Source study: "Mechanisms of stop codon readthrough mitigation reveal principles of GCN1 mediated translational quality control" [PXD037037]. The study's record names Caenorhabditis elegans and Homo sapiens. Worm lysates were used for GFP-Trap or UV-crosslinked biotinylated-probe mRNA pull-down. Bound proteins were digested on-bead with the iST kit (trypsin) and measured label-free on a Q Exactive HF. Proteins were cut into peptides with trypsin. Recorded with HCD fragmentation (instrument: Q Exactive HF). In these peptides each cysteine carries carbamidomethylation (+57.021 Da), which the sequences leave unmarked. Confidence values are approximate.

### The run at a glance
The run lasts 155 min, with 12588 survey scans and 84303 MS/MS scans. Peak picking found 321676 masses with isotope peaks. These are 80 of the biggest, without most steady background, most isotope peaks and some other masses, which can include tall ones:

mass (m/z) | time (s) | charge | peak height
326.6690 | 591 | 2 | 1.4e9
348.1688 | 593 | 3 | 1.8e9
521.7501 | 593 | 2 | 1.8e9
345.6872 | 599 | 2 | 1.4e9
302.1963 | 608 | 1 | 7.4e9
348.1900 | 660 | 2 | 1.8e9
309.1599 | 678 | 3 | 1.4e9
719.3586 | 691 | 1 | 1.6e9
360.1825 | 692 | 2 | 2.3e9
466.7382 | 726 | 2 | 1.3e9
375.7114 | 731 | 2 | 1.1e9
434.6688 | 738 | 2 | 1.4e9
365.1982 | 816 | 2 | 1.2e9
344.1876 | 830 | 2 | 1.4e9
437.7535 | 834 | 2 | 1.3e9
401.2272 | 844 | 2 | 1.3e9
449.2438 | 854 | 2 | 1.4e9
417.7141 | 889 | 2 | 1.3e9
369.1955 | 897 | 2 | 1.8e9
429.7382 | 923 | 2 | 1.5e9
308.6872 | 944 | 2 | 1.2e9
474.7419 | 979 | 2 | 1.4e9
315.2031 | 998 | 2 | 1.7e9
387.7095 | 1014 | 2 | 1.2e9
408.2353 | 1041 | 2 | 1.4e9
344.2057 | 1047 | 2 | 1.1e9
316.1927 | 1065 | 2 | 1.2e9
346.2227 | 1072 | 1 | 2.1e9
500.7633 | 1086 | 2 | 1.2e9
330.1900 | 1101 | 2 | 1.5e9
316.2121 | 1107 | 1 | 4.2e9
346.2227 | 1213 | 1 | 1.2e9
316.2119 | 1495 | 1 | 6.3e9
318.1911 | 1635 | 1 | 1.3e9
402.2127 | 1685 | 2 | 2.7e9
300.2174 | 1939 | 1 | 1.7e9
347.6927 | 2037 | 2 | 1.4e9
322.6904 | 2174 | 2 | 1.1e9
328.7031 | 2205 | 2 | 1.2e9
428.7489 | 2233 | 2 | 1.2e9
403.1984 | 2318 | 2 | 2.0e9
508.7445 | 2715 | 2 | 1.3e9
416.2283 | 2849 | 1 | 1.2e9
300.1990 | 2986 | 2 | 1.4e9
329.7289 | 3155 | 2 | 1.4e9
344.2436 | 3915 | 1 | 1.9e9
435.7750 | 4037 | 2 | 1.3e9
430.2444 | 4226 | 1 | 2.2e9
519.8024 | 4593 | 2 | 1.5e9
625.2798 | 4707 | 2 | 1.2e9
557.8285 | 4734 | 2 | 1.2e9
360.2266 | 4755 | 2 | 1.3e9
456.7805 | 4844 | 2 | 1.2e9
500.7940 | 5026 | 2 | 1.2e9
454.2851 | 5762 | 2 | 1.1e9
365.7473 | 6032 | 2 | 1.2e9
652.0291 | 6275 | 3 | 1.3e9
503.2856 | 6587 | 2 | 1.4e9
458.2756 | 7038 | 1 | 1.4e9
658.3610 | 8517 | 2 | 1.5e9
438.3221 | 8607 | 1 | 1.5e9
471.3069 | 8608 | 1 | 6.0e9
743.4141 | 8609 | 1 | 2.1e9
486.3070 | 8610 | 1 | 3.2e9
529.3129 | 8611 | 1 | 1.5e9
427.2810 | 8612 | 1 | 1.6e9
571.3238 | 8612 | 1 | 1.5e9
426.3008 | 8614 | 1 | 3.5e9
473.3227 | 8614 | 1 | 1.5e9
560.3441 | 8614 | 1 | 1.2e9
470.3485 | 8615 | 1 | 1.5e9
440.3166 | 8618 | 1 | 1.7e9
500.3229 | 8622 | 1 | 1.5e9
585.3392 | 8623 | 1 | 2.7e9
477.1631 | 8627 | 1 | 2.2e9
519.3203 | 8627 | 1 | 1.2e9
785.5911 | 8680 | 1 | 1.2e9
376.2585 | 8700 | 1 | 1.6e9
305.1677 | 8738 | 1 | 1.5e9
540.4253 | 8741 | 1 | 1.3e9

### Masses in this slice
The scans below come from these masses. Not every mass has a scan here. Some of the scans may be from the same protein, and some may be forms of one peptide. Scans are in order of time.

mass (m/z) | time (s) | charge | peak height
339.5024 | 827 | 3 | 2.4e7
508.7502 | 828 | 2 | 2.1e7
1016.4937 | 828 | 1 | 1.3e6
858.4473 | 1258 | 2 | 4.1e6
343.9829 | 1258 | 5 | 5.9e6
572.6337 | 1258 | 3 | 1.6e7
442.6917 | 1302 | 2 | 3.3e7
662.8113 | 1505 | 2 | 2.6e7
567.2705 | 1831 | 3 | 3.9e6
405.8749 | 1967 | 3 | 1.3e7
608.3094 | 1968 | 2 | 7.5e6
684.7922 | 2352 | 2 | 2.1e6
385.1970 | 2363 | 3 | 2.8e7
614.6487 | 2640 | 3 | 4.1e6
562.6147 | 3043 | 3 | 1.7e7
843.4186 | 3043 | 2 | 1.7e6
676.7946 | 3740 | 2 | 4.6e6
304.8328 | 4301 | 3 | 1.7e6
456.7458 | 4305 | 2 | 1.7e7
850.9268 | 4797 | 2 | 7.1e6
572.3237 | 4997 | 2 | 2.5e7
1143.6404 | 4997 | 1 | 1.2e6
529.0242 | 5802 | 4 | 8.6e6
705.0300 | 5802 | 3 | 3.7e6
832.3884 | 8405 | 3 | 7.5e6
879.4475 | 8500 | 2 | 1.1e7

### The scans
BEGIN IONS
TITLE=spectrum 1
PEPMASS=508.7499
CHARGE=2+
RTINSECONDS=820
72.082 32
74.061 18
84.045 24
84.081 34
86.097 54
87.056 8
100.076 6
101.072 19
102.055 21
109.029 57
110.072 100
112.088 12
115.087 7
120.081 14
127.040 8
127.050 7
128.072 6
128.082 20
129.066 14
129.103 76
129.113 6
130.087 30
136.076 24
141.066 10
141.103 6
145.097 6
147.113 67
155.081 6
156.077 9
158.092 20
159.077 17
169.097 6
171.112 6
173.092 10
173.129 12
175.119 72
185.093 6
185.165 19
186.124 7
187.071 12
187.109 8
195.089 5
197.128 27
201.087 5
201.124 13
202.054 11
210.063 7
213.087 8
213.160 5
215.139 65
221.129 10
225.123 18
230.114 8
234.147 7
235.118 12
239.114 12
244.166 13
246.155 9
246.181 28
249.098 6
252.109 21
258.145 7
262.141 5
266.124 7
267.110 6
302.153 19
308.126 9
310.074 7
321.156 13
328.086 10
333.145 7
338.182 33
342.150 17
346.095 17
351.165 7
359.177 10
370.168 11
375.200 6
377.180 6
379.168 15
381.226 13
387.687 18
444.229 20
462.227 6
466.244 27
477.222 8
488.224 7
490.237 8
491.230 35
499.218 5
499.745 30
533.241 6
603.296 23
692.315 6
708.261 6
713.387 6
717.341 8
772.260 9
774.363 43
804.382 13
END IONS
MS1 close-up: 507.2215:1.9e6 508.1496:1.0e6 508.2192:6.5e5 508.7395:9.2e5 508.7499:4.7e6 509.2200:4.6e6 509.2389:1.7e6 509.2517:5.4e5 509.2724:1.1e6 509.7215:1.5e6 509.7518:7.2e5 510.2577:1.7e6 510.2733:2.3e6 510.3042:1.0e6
Peptide matches: {"ELGNHQYR": "99%"}
Annotation: 84.045 [immonium E-H2O], 86.097 [immonium L/I], 87.056 [immonium N], 101.072 [immonium Q], 102.055 [a1], 110.072 [immonium H], 112.088 [immonium R-NH3], 129.113 [immonium R], 136.076 [immonium Y], 158.092 [y1-NH3], 175.119 [y1], 215.139 [a2], 225.123 [b2-H2O], 302.153 [y4 2+], 321.156 [y2-NH3], 338.182 [y2], 359.177 [y5 2+], 379.168 [y6-NH3 2+], 387.687 [y6 2+], 444.229 [y7 2+], 466.244 [y3], 499.745 [precursor-H2O 2+], 533.241 [b5-H2O], 603.296 [y4], 717.341 [y5], 774.363 [y6]

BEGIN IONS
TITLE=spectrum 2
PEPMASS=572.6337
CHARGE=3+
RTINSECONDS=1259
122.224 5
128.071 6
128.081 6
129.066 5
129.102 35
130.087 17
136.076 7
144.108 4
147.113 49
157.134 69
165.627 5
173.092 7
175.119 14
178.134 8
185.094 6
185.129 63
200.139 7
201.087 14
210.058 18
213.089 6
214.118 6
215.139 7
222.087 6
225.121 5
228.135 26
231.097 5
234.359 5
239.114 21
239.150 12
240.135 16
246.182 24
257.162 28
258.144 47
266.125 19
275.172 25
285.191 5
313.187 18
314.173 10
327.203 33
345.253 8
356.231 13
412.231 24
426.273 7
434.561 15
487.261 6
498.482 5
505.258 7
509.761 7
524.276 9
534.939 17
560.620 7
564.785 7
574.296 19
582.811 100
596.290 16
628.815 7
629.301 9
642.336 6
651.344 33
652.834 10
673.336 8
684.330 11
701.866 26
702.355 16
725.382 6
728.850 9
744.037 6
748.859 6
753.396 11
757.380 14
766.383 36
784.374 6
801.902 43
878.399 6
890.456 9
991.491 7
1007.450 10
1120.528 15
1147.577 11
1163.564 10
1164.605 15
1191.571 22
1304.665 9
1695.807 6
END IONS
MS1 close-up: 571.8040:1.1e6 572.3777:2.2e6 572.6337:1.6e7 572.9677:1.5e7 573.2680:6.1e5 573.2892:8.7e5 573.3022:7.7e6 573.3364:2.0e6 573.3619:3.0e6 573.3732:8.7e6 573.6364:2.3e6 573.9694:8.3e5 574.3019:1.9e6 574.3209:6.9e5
Peptide matches: {"LAETHPDRAEAIHQK": "99%"}
Annotation: 129.102 [y1-H2O], 130.087 [y1-NH3], 147.113 [y1], 157.134 [a2], 173.092 [int AE-CO], 185.094 [int PD-CO], 185.129 [b2], 201.087 [int AE], 213.089 [int PD], 231.097 [int ET], 239.114 [int TH], 257.162 [y2-H2O], 258.144 [y2-NH3], 266.125 [int HQ], 275.172 [y2], 314.173 [b3], 412.231 [y3], 534.939 [y14 3+], 574.296 [y10-NH3 2+], 582.811 [y10 2+], 596.290 [b11 2+], 642.336 [y11-H2O 2+], 651.344 [y11 2+], 652.834 [b12 2+], 701.866 [y12 2+], 725.382 [y6], 757.380 [y13-H2O 2+], 766.383 [y13 2+], 801.902 [y14 2+], 991.491 [b9], 1120.528 [b10], 1147.577 [y10-NH3], 1164.605 [y10], 1191.571 [b11], 1304.665 [b12]

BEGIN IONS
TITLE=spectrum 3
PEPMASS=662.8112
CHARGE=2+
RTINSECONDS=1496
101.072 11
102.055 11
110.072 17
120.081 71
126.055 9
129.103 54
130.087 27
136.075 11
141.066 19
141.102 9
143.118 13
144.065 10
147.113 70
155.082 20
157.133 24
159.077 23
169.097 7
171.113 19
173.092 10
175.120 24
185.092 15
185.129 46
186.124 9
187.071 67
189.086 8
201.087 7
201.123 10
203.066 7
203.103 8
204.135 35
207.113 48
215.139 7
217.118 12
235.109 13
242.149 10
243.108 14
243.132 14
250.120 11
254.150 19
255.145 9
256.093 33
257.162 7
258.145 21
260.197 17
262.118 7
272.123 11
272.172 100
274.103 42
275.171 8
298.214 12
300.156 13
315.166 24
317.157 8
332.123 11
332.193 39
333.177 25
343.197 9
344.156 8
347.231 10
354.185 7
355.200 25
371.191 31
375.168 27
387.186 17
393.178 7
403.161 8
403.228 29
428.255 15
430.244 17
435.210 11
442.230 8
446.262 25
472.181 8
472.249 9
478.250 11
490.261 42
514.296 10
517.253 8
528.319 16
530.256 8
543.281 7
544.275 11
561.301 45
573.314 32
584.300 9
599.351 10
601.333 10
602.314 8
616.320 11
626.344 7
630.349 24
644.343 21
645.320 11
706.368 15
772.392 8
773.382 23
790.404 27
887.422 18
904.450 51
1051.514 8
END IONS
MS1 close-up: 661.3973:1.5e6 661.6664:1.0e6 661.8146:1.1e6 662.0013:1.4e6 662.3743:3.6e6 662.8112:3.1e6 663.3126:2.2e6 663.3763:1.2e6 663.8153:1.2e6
Peptide matches: {"ADSFNQTASAGQK": "99%"}
Annotation: 101.072 [immonium Q], 120.081 [immonium F], 129.103 [y1-H2O], 130.087 [y1-NH3], 147.113 [y1], 159.077 [a2], 187.071 [b2], 256.093 [b3-H2O], 257.162 [y2-H2O], 258.145 [y2-NH3], 274.103 [b3], 275.171 [y2], 315.166 [y3-NH3], 332.193 [y3], 344.156 [int NQT], 403.161 [b4-H2O], 403.228 [y4], 472.249 [y5-H2O], 490.261 [y5], 517.253 [y10-H2O 2+], 544.275 [y6-NH3], 561.301 [y6], 644.343 [y7-H2O], 645.320 [y7-NH3], 772.392 [y8-H2O], 773.382 [y8-NH3], 790.404 [y8], 887.422 [y9-NH3], 904.450 [y9], 1051.514 [y10]

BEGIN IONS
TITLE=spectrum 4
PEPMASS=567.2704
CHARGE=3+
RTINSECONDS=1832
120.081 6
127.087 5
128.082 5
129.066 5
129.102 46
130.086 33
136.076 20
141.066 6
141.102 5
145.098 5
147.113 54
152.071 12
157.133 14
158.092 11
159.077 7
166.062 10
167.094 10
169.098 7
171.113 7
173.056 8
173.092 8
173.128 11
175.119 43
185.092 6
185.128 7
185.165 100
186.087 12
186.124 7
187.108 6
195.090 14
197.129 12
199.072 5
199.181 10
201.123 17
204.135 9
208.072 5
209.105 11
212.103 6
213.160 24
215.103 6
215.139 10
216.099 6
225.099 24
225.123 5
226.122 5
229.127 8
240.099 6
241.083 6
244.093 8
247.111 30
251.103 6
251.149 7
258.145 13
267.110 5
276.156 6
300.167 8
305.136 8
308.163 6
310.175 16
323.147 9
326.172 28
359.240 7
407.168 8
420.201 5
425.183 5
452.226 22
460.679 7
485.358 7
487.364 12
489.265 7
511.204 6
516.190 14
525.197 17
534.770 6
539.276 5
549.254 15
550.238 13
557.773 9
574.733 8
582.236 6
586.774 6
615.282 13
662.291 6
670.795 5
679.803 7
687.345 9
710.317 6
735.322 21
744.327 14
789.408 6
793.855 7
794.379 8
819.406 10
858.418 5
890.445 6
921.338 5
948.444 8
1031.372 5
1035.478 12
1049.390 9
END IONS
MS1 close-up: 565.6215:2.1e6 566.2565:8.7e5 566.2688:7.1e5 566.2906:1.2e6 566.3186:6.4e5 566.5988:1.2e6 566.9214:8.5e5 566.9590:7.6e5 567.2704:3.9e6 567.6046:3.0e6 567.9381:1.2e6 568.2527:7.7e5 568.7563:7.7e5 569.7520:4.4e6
Peptide matches: {"LVEEGHSEH(ox)DQIYK": "65%"}
Annotation: 129.102 [y1-H2O], 130.086 [y1-NH3], 136.076 [immonium Y], 147.113 [y1], 185.165 [a2], 213.160 [b2], 310.175 [y2], 586.774 [y9 2+], 615.282 [y10 2+], 670.795 [y11-H2O 2+], 679.803 [y11 2+], 735.322 [y12-H2O 2+], 744.327 [y12 2+], 793.855 [y13 2+], 819.406 [y6], 948.444 [y7], 1035.478 [y8]

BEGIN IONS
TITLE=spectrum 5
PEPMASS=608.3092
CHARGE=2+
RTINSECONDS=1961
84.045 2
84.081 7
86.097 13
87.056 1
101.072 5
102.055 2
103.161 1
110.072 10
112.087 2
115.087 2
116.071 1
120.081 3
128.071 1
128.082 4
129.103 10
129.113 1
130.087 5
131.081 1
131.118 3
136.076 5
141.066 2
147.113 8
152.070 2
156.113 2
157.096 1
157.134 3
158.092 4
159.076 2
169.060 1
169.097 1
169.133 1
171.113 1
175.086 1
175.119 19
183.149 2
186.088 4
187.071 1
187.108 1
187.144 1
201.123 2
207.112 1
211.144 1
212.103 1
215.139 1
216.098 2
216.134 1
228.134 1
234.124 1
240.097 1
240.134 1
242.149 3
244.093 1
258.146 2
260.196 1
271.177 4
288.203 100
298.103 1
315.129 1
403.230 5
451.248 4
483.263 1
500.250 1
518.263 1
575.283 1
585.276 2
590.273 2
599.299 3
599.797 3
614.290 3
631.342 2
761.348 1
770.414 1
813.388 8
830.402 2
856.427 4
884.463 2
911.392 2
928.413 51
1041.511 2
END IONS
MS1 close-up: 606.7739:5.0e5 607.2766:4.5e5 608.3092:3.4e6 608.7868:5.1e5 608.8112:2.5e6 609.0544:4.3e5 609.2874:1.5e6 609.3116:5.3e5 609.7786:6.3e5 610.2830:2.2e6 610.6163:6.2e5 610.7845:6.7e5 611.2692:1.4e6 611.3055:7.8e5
Peptide matches: {"ANENRLDDIR": "99%"}
Annotation: 84.045 [immonium E-H2O], 86.097 [immonium L/I], 87.056 [immonium N], 102.055 [immonium E], 112.087 [immonium R-NH3], 129.113 [immonium R], 158.092 [a2], 169.060 [b2-NH3], 175.119 [y1], 186.088 [b2], 216.098 [int NE-CO], 244.093 [int NE], 271.177 [y2-NH3], 288.203 [y2], 298.103 [b3-NH3], 315.129 [b3], 403.230 [y3], 451.248 [y7 2+], 500.250 [y4-H2O], 518.263 [y4], 585.276 [b5], 599.299 [precursor-H2O 2+], 599.797 [precursor-NH3 2+], 631.342 [y5], 770.414 [y6-NH3], 813.388 [b7], 884.463 [y7-NH3], 911.392 [b8-NH3], 928.413 [b8]

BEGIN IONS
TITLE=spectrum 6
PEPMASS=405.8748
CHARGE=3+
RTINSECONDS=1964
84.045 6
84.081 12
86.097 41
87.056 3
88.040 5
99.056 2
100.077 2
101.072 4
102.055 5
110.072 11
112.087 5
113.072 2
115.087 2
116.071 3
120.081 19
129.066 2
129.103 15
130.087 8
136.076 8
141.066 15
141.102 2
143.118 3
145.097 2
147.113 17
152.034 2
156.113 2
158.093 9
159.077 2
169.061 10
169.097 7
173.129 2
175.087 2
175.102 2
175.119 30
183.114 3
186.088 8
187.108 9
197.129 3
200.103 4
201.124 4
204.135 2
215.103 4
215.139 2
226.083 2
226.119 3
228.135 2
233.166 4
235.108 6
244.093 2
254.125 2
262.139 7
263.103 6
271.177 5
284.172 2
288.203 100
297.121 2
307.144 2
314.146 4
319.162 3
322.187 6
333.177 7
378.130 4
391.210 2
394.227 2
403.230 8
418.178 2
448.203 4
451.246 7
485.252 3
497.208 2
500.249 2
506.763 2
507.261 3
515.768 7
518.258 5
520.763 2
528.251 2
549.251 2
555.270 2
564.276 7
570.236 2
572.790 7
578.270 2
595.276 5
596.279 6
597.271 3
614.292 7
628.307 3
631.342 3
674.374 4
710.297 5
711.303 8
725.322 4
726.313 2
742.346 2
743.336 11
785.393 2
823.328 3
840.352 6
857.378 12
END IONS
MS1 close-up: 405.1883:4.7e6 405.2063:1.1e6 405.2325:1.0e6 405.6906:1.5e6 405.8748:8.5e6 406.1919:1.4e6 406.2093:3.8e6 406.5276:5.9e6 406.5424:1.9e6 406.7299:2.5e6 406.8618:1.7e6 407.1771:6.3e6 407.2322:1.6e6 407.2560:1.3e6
The same neutral mass as scan 5, in a different charge state and at about the same time. Shared peaks include that scan's b2, y1, y2, y3, y4, y5 and y7 2+.
Peptide matches: {"ANENRLDDIR": "99%"}
Annotation: 84.045 [immonium E-H2O], 86.097 [immonium L/I], 87.056 [immonium N], 88.040 [immonium D], 102.055 [immonium E], 112.087 [immonium R-NH3], 158.093 [a2], 169.061 [b2-NH3], 175.119 [y1], 186.088 [b2], 226.083 [int NE-H2O], 244.093 [int NE], 271.177 [y2-NH3], 288.203 [y2], 297.121 [b3-H2O], 394.227 [y6 2+], 403.230 [y3], 451.246 [y7 2+], 500.249 [y4-H2O], 506.763 [y8-H2O 2+], 515.768 [y8 2+], 518.258 [y4], 564.276 [y9-NH3 2+], 572.790 [y9 2+], 631.342 [y5]

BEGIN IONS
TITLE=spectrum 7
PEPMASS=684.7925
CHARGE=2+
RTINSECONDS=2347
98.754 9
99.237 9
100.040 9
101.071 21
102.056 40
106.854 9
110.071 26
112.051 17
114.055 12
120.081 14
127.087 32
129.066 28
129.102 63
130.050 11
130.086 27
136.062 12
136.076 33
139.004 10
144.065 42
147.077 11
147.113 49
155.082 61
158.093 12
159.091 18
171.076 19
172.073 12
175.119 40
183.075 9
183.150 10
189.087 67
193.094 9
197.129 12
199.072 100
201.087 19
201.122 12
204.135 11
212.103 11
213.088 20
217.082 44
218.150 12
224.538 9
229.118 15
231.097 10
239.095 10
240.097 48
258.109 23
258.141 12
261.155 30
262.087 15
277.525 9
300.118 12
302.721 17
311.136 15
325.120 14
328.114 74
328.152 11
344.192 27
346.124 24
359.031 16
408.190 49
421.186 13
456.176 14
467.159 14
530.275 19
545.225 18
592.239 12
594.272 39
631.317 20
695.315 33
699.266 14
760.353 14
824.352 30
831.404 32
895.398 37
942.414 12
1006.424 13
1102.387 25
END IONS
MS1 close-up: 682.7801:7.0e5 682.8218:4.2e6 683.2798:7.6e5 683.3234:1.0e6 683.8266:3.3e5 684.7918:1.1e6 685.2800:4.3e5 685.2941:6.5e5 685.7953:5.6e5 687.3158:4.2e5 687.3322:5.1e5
Peptide matches: {"DTEQAETWM(ox)NK": "99%"}
Annotation: 101.071 [immonium Q], 102.056 [immonium E], 129.102 [y1-H2O], 130.086 [y1-NH3], 147.113 [y1], 159.091 [immonium W], 189.087 [a2], 199.072 [b2-H2O], 217.082 [b2], 261.155 [y2], 328.114 [b3-H2O], 344.192 [y3-CH4SO], 346.124 [b3], 408.190 [y3], 456.176 [b4-H2O], 530.275 [y4-CH4SO], 545.225 [b5], 594.272 [y4], 631.317 [y5-CH4SO], 695.315 [y5], 824.352 [y6], 831.404 [y7-CH4SO], 895.398 [y7], 1006.424 [y8-NH3]

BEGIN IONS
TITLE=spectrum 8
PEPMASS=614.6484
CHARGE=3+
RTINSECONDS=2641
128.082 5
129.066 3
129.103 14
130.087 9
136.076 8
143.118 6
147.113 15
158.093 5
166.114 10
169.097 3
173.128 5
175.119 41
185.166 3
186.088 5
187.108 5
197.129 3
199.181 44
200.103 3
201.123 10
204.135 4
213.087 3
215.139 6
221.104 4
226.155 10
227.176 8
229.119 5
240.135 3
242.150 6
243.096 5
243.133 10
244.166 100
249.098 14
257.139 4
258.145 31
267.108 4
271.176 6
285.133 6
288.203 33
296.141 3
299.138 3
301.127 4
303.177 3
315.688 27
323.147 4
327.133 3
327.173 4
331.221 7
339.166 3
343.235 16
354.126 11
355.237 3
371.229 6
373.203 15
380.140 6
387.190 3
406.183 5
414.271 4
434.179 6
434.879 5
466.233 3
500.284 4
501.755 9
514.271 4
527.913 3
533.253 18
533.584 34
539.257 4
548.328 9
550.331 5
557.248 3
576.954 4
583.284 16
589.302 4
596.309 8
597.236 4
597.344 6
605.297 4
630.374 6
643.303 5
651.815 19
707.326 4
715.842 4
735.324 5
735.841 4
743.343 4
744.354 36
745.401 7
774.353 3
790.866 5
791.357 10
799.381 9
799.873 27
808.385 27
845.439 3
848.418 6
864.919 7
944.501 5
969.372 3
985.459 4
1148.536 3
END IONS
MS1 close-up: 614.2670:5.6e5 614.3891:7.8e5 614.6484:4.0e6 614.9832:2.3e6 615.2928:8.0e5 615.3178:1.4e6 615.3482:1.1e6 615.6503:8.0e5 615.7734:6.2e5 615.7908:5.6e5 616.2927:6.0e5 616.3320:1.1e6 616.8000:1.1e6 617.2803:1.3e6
Peptide matches: {"LIQGQHYAADDVAERR": "99%"}
Annotation: 136.076 [immonium Y], 158.093 [y1-NH3], 166.114 [y2 2+], 175.119 [y1], 199.181 [a2], 227.176 [b2], 315.688 [y5 2+], 323.147 [int GQH], 331.221 [y2], 355.237 [b3], 373.203 [y6 2+], 466.233 [y8 2+], 501.755 [y9 2+], 514.271 [y4-NH3], 539.257 [y14 3+], 576.954 [y15 3+], 583.284 [y10 2+], 630.374 [y5], 643.303 [y11-NH3 2+], 651.815 [y11 2+], 707.326 [y12-NH3 2+], 715.842 [y12 2+], 735.841 [y13-NH3 2+], 744.354 [y13 2+], 745.401 [y6], 799.381 [y14-H2O 2+], 799.873 [y14-NH3 2+], 808.385 [y14 2+], 864.919 [y15 2+], 985.459 [y9-NH3], 1148.536 [y10-NH3]

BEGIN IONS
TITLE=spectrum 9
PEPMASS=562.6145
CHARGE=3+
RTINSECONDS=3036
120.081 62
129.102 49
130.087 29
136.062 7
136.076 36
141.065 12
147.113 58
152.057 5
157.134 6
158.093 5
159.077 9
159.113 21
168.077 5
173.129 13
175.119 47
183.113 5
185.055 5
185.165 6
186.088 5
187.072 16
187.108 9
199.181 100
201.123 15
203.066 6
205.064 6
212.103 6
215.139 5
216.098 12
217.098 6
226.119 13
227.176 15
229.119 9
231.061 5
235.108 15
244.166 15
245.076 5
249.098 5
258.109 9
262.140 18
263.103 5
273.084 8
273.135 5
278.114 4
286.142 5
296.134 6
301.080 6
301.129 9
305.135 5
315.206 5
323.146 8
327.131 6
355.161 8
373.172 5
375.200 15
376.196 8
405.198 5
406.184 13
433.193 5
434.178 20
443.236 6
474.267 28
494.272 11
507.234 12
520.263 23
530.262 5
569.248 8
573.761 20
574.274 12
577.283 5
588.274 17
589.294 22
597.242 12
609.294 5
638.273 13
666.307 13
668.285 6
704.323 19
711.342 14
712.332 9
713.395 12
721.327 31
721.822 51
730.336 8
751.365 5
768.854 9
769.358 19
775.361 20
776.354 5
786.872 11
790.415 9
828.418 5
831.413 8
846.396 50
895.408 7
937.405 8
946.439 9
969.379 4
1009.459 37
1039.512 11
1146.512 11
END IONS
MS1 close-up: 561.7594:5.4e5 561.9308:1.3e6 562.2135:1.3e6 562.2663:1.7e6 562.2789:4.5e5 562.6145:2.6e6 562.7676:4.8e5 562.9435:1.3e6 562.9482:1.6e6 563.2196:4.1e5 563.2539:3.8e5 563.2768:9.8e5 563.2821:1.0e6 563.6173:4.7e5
Compared with scan 8, the neutral mass is about 156.10 Da lighter. Shared peaks include that scan's b2 and y1. Moved by the same mass, divided by the ion's charge: scan 8's y5 to 474.267 (y4 here), y6 to 589.294 (y5 here), y11 2+ to 573.761 (y10 2+ here), y13 2+ to 666.307 (y12 2+ here), y14 2+ to 730.336 (y13 2+ here).
Peptide matches: {"LIQGQHYAADDVAER": "99%"}
Annotation: 136.076 [immonium Y], 158.093 [y1-NH3], 175.119 [y1], 199.181 [a2], 227.176 [b2], 258.109 [int AAD], 286.142 [y5-H2O 2+], 323.146 [int GQH], 375.200 [y3], 474.267 [y4], 573.761 [y10 2+], 589.294 [y5], 666.307 [y12 2+], 704.323 [y6], 721.327 [y13-H2O 2+], 721.822 [y13-NH3 2+], 730.336 [y13 2+], 775.361 [y7], 786.872 [y14 2+], 846.396 [y8], 1009.459 [y9], 1146.512 [y10]

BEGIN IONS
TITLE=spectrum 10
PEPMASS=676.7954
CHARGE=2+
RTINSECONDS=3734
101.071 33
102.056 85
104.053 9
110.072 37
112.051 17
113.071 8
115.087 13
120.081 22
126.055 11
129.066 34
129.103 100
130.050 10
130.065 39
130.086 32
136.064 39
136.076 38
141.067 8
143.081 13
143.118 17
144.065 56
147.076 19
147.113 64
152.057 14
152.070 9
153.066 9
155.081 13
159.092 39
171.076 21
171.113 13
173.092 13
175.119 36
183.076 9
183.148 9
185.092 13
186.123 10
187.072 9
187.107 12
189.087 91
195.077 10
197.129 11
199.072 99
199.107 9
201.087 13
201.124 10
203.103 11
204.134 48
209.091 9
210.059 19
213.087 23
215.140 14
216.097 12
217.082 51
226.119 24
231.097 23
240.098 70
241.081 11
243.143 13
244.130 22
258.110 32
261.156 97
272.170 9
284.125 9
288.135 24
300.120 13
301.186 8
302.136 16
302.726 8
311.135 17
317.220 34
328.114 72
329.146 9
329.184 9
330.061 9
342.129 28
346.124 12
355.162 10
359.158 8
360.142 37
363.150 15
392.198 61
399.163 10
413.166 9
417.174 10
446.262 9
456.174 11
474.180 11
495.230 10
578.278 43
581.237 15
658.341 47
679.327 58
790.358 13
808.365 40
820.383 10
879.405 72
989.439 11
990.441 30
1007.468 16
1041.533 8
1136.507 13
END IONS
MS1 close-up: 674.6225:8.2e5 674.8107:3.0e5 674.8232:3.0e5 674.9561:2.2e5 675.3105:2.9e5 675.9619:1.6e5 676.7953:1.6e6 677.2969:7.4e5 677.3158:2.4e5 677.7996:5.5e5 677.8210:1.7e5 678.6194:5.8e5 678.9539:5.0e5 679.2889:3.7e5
Relative to scan 7, this peptide measures about 15.99 Da lighter. The peaks in common include scan 7's b2, b3, y1 and y2. Shifted by that mass: that scan's y3 to 392.198, y4 to 578.278, y5 to 679.327, y6 to 808.365, y7 to 879.405.
Peptide matches: {"DTEQAETWMNK": "99%"}
Annotation: 101.071 [immonium Q], 102.056 [immonium E], 104.053 [immonium M], 129.103 [y1-H2O], 130.086 [y1-NH3], 147.113 [y1], 159.092 [immonium W], 189.087 [a2], 199.072 [b2-H2O], 217.082 [b2], 244.130 [y2-NH3], 261.156 [y2], 284.125 [int AET-H2O], 302.136 [int AET], 311.135 [int EQA-H2O], 328.114 [b3-H2O], 329.146 [int EQA], 346.124 [b3], 359.158 [int TEQ], 392.198 [y3], 417.174 [int ETW], 456.174 [b4-H2O], 474.180 [b4], 495.230 [y8-H2O 2+], 578.278 [y4], 679.327 [y5], 790.358 [y6-H2O], 808.365 [y6], 879.405 [y7], 989.439 [y8-H2O], 990.441 [y8-NH3], 1007.468 [y8], 1136.507 [y9]

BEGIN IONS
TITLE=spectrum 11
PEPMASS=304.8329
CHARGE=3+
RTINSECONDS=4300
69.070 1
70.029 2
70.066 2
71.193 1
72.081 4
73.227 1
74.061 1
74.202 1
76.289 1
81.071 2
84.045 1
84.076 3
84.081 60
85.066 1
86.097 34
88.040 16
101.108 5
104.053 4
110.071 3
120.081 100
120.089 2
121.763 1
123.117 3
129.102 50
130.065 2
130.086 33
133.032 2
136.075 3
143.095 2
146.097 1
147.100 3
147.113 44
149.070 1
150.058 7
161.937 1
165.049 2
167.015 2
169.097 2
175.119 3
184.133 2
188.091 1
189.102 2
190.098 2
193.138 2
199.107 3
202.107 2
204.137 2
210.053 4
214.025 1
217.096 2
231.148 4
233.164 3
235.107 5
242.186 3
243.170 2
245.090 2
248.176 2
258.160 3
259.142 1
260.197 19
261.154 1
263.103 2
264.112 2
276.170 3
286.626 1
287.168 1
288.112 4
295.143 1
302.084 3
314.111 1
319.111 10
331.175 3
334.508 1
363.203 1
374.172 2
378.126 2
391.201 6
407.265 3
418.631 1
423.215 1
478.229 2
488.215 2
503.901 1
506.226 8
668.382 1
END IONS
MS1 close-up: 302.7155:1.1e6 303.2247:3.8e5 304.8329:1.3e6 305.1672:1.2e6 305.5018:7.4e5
Peptide matches: {"KFDDFLK": "95%"}
Annotation: 74.061 [y1 2+], 84.081 [immonium K-NH3], 86.097 [immonium L/I], 88.040 [immonium D], 101.108 [a1], 120.081 [immonium F], 129.102 [y1-H2O], 130.086 [y1-NH3], 147.113 [y1], 204.137 [y3 2+], 235.107 [int FD-CO], 242.186 [y2-H2O], 243.170 [y2-NH3], 248.176 [a2], 258.160 [b2-H2O], 259.142 [b2-NH3], 260.197 [y2], 263.103 [int FD], 276.170 [b2], 363.203 [a3], 374.172 [b3-NH3], 391.201 [b3], 407.265 [y3], 478.229 [a4], 488.215 [b4-H2O], 506.226 [b4]

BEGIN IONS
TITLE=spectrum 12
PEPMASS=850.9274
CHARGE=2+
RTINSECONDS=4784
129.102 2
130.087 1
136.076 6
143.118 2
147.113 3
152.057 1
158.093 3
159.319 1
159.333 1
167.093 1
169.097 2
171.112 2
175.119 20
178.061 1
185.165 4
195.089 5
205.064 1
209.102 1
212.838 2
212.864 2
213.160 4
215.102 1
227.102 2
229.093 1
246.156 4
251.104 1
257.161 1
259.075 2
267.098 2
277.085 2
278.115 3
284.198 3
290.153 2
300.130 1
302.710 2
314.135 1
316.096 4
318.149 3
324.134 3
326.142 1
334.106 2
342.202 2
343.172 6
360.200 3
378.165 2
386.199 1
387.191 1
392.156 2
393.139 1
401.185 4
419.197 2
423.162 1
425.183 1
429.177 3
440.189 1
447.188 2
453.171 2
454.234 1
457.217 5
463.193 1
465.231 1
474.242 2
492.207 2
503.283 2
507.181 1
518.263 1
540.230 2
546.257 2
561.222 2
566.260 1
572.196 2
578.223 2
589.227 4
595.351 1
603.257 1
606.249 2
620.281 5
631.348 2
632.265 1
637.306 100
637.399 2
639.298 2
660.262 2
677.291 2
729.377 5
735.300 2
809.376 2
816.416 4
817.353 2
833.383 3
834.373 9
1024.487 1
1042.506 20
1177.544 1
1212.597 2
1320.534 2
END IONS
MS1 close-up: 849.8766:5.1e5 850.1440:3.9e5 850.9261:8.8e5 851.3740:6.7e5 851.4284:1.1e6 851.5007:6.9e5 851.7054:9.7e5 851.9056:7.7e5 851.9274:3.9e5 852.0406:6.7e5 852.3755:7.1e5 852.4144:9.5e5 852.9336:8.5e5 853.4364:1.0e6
Peptide matches: {"LVEM(ox)GIPESPEVQEK": "99%"}
Annotation: 129.102 [y1-H2O], 130.087 [y1-NH3], 147.113 [y1], 185.165 [a2], 213.160 [b2], 342.202 [b3], 386.199 [y3-H2O], 387.191 [y3-NH3], 503.283 [y4], 518.263 [a5], 546.257 [b5], 729.377 [y6], 816.416 [y7], 1024.487 [y9-H2O], 1042.506 [y9], 1212.597 [y11]

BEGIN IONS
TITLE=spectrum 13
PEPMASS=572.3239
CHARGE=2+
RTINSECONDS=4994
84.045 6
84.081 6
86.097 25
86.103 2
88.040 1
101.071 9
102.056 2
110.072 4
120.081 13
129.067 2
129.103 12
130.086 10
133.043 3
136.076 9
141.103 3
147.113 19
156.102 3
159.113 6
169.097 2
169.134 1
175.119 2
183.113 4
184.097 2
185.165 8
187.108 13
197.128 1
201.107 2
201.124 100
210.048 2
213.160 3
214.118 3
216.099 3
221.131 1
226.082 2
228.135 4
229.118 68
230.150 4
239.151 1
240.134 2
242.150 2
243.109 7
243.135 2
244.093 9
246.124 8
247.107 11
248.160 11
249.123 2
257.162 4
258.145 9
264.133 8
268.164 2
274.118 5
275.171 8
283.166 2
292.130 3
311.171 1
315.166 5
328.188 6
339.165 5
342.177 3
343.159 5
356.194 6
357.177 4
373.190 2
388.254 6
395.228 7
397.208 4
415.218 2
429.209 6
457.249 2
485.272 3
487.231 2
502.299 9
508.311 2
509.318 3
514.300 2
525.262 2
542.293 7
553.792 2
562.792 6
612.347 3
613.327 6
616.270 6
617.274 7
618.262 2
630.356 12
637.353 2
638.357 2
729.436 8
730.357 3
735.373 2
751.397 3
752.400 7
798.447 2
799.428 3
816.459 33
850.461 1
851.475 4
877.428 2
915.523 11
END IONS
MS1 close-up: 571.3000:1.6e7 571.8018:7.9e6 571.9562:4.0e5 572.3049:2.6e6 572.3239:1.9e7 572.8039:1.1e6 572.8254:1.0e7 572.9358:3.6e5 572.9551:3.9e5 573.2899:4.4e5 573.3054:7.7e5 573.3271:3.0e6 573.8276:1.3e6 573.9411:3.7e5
Peptide matches: {"DLVSVQNLQK": "99%"}
Annotation: 84.045 [immonium Q-NH3], 84.081 [immonium K-NH3], 86.097 [immonium L/I], 88.040 [a1], 101.071 [immonium Q], 129.103 [y1-H2O], 130.086 [y1-NH3], 147.113 [y1], 159.113 [int VS-CO], 169.097 [int VS-H2O], 185.165 [int LV-CO], 187.108 [int VS], 201.124 [a2], 213.160 [int LV], 228.135 [int VQ], 229.118 [b2], 242.150 [int LQ], 243.109 [int QN], 257.162 [y2-H2O], 258.145 [y2-NH3], 275.171 [y2], 315.166 [int SVQ], 328.188 [b3], 342.177 [int VQN], 356.194 [int QNL], 388.254 [y3], 397.208 [b4-H2O], 415.218 [b4], 429.209 [int SVQN], 485.272 [y4-NH3], 502.299 [y4], 613.327 [y5-NH3], 630.356 [y5], 729.436 [y6], 798.447 [y7-H2O], 799.428 [y7-NH3], 816.459 [y7], 851.475 [b8-H2O], 915.523 [y8]
Apparently also in the isolation window: QYVNEIFTK (2+), giving 248.160 [y2], 292.130 [b2], 395.228 [y3], 508.311 [y4], 637.353 [y5], 751.397 [y6]

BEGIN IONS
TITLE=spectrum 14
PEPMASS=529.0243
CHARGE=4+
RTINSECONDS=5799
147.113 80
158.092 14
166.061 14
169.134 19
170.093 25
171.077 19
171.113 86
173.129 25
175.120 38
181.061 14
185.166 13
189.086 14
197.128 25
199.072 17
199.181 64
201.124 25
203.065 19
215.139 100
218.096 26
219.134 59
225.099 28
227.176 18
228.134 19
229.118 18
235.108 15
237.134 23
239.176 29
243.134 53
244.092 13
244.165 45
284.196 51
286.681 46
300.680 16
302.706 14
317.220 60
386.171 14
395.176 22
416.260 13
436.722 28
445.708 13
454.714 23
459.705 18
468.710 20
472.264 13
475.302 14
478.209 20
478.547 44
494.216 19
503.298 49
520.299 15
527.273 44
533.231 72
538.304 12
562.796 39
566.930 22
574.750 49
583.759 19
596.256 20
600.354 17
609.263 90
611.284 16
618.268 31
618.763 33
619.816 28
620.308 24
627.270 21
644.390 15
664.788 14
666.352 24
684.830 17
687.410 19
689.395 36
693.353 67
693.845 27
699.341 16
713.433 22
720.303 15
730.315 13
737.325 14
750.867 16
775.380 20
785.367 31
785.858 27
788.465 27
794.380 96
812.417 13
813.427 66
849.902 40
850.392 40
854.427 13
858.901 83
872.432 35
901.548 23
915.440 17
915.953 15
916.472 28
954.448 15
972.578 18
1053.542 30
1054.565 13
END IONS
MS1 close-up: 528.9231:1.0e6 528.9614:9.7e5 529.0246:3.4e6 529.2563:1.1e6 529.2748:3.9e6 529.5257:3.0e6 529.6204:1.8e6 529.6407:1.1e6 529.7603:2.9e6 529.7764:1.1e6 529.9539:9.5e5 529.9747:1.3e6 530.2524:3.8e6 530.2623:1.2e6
Peptide matches: {"IGLIESDFNAHNDRVDGIK": "99%"}
Annotation: 147.113 [y1], 171.113 [b2], 284.196 [b3], 317.220 [y3], 527.273 [y9 2+], 562.796 [y10 2+], 619.816 [y11 2+], 684.830 [y12-NH3 2+], 687.410 [y6], 693.353 [y12 2+], 750.867 [y13 2+], 785.367 [y14-H2O 2+], 785.858 [y14-NH3 2+], 794.380 [y14 2+], 849.902 [y15-H2O 2+], 850.392 [y15-NH3 2+], 858.901 [y15 2+], 915.440 [y16 2+], 916.472 [y8], 1053.542 [y9]

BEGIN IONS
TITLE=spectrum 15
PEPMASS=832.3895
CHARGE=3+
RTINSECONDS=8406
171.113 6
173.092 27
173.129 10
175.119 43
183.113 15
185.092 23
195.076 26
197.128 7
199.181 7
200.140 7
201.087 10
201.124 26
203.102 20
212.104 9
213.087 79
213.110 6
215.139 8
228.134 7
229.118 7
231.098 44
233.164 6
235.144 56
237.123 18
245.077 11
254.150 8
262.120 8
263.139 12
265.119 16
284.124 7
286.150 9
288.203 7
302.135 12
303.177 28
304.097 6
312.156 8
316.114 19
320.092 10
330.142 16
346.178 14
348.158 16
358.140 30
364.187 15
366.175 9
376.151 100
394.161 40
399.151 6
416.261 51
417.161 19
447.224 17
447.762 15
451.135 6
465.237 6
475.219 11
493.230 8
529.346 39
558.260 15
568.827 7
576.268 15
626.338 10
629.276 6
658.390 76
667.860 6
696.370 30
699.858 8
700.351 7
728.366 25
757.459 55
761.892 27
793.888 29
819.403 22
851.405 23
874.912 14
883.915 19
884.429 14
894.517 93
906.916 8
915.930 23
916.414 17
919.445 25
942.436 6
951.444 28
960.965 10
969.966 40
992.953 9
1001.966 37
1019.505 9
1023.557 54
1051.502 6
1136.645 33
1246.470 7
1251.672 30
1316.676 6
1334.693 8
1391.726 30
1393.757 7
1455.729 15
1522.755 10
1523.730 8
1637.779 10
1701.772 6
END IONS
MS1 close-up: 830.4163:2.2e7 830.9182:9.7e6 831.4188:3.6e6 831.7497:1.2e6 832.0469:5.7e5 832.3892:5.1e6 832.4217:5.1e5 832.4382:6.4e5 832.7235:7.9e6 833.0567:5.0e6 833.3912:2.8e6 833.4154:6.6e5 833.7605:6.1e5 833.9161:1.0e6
Peptide matches: {"ETYVTAEDMGM(ox)DLEHVEILQR": "99%"}
Annotation: 173.092 [int TA], 173.129 [int VT-CO], 175.119 [y1], 183.113 [int VT-H2O], 201.087 [int AE], 201.124 [int VT], 203.102 [a2], 213.087 [b2-H2O], 229.118 [int DL], 231.098 [b2], 235.144 [int YV-CO], 237.123 [int TY-CO], 245.077 [int ED], 263.139 [int YV], 265.119 [int TY], 284.124 [int TAE-H2O], 286.150 [y2-NH3], 302.135 [int TAE], 303.177 [y2], 304.097 [int DMG], 316.114 [int AED], 320.092 [int GM(ox)D], 346.178 [int TYV-H2O], 364.187 [int TYV], 366.175 [int EHV], 376.151 [b3-H2O], 394.161 [b3], 416.261 [y3], 417.161 [int TAED], 447.762 [y7 2+], 451.135 [int DMGM(ox)], 465.237 [a4], 475.219 [b4-H2O], 493.230 [b4], 529.346 [y4], 568.827 [y9 2+], 576.268 [b5-H2O], 626.338 [y10 2+], 658.390 [y5], 667.860 [y11-CH4SO 2+], 696.370 [y12-CH4SO 2+], 699.858 [y11 2+], 728.366 [y12 2+], 757.459 [y6], 761.892 [y13-CH4SO 2+], 793.888 [y13 2+], 819.403 [y14-CH4SO 2+], 851.405 [y14 2+], 894.517 [y7], 906.916 [y15-H2O 2+], 915.930 [y15 2+], 919.445 [y16-CH4SO 2+], 942.436 [y16-H2O 2+], 951.444 [y16 2+], 969.966 [y17-CH4SO 2+], 992.953 [y17-H2O 2+], 1001.966 [y17 2+], 1019.505 [y18-CH4SO 2+], 1023.557 [y8], 1051.502 [y18 2+], 1136.645 [y9], 1251.672 [y10], 1391.726 [y12-CH4SO], 1455.729 [y12]

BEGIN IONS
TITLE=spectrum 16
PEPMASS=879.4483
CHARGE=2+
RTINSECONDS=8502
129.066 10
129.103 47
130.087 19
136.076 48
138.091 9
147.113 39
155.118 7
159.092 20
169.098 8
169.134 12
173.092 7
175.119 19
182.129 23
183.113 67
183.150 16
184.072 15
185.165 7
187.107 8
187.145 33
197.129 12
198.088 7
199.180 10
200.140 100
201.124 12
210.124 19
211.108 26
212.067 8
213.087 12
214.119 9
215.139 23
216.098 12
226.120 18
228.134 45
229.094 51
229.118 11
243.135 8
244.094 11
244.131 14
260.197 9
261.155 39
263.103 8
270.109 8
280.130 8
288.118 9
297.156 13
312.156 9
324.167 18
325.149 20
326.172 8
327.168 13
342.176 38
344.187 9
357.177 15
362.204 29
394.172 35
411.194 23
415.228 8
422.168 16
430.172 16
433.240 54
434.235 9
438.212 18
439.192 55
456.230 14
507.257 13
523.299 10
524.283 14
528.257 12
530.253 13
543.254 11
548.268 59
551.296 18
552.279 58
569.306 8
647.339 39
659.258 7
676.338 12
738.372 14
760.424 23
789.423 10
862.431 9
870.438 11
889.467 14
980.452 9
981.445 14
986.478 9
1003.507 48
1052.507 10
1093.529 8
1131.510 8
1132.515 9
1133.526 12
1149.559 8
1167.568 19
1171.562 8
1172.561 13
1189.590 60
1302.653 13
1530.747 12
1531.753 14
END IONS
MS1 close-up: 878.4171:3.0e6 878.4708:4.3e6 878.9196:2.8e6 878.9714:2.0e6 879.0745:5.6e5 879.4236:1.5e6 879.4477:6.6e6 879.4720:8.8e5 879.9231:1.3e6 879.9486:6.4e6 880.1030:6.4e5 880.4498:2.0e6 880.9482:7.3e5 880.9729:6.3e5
Peptide matches: {"QVNNLWNELVDATNK": "99%"}
Annotation: 129.103 [y1-H2O], 130.087 [y1-NH3], 147.113 [y1], 159.092 [immonium W], 173.092 [int AT], 198.088 [int TN-H2O], 200.140 [a2], 210.124 [b2-H2O], 211.108 [b2-NH3], 214.119 [int VN], 215.139 [int EL-CO], 216.098 [int TN], 228.134 [b2], 229.094 [int NN], 243.135 [int EL], 244.094 [int NE], 244.131 [y2-NH3], 261.155 [y2], 270.109 [int DAT-H2O], 288.118 [int DAT], 324.167 [b3-H2O], 325.149 [b3-NH3], 342.176 [b3], 344.187 [y3-H2O], 357.177 [int NEL], 362.204 [y3], 415.228 [y4-H2O], 430.172 [int WNE], 433.240 [y4], 438.212 [b4-H2O], 439.192 [b4-NH3], 528.257 [int NNLW], 530.253 [y5-H2O], 543.254 [int LWNE], 548.268 [y5], 551.296 [b5-H2O], 552.279 [b5-NH3], 569.306 [b5], 647.339 [y6], 760.424 [y7], 870.438 [precursor-H2O 2+], 889.467 [y8], 980.452 [b8-H2O], 981.445 [b8-NH3], 986.478 [y9-NH3], 1003.507 [y9], 1093.529 [b9-H2O], 1171.562 [y10-H2O], 1172.561 [y10-NH3], 1189.590 [y10], 1302.653 [y11], 1530.747 [y13], 1531.753 [y13 iso1]

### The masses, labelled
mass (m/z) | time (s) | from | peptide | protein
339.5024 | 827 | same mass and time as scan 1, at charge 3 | ELGNHQYR | spc-1
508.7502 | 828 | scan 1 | ELGNHQYR | spc-1
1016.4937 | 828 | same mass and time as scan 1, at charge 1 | ELGNHQYR | spc-1
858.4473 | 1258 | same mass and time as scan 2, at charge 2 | LAETHPDRAEAIHQK | spc-1
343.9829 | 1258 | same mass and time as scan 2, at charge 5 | LAETHPDRAEAIHQK | spc-1
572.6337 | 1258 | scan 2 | LAETHPDRAEAIHQK | spc-1
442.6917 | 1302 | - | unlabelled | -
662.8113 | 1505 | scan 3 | ADSFNQTASAGQK | spc-1
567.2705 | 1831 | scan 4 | LVEEGHSEH(ox)DQIYK (uncertain) | spc-1, if the peptide is right
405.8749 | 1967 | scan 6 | ANENRLDDIR | spc-1
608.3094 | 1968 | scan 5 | ANENRLDDIR | spc-1
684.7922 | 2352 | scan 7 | DTEQAETWM(ox)NK | spc-1
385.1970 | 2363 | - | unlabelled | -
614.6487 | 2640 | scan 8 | LIQGQHYAADDVAERR | spc-1
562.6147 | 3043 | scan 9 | LIQGQHYAADDVAER | spc-1
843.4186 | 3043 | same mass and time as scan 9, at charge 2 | LIQGQHYAADDVAER | spc-1
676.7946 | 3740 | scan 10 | DTEQAETWMNK | spc-1
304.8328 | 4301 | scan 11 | KFDDFLK | spc-1
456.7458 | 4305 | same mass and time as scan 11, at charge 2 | KFDDFLK | spc-1
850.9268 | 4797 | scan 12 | LVEM(ox)GIPESPEVQEK | spc-1
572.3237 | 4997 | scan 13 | DLVSVQNLQK | spc-1
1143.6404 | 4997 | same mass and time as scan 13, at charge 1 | DLVSVQNLQK | spc-1
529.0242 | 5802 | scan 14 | IGLIESDFNAHNDRVDGIK | spc-1
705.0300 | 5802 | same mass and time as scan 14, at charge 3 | IGLIESDFNAHNDRVDGIK | spc-1
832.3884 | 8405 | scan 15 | ETYVTAEDMGM(ox)DLEHVEILQR | spc-1
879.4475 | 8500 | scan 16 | QVNNLWNELVDATNK | spc-1

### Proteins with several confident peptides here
- Scans 1, 2, 3, 5, 6, 7, 8, 9, 10, 11, 12, 13, 14, 15 and 16: 13 peptides of Spectrin alpha chain (spc-1, G4S034). These scans cover residues 186-221, 338-352, 431-458, 492-502, 550-565, 640-649, 672-686, 726-735 and 737-755 of its 2427 residues. Scan 4 may belong here too.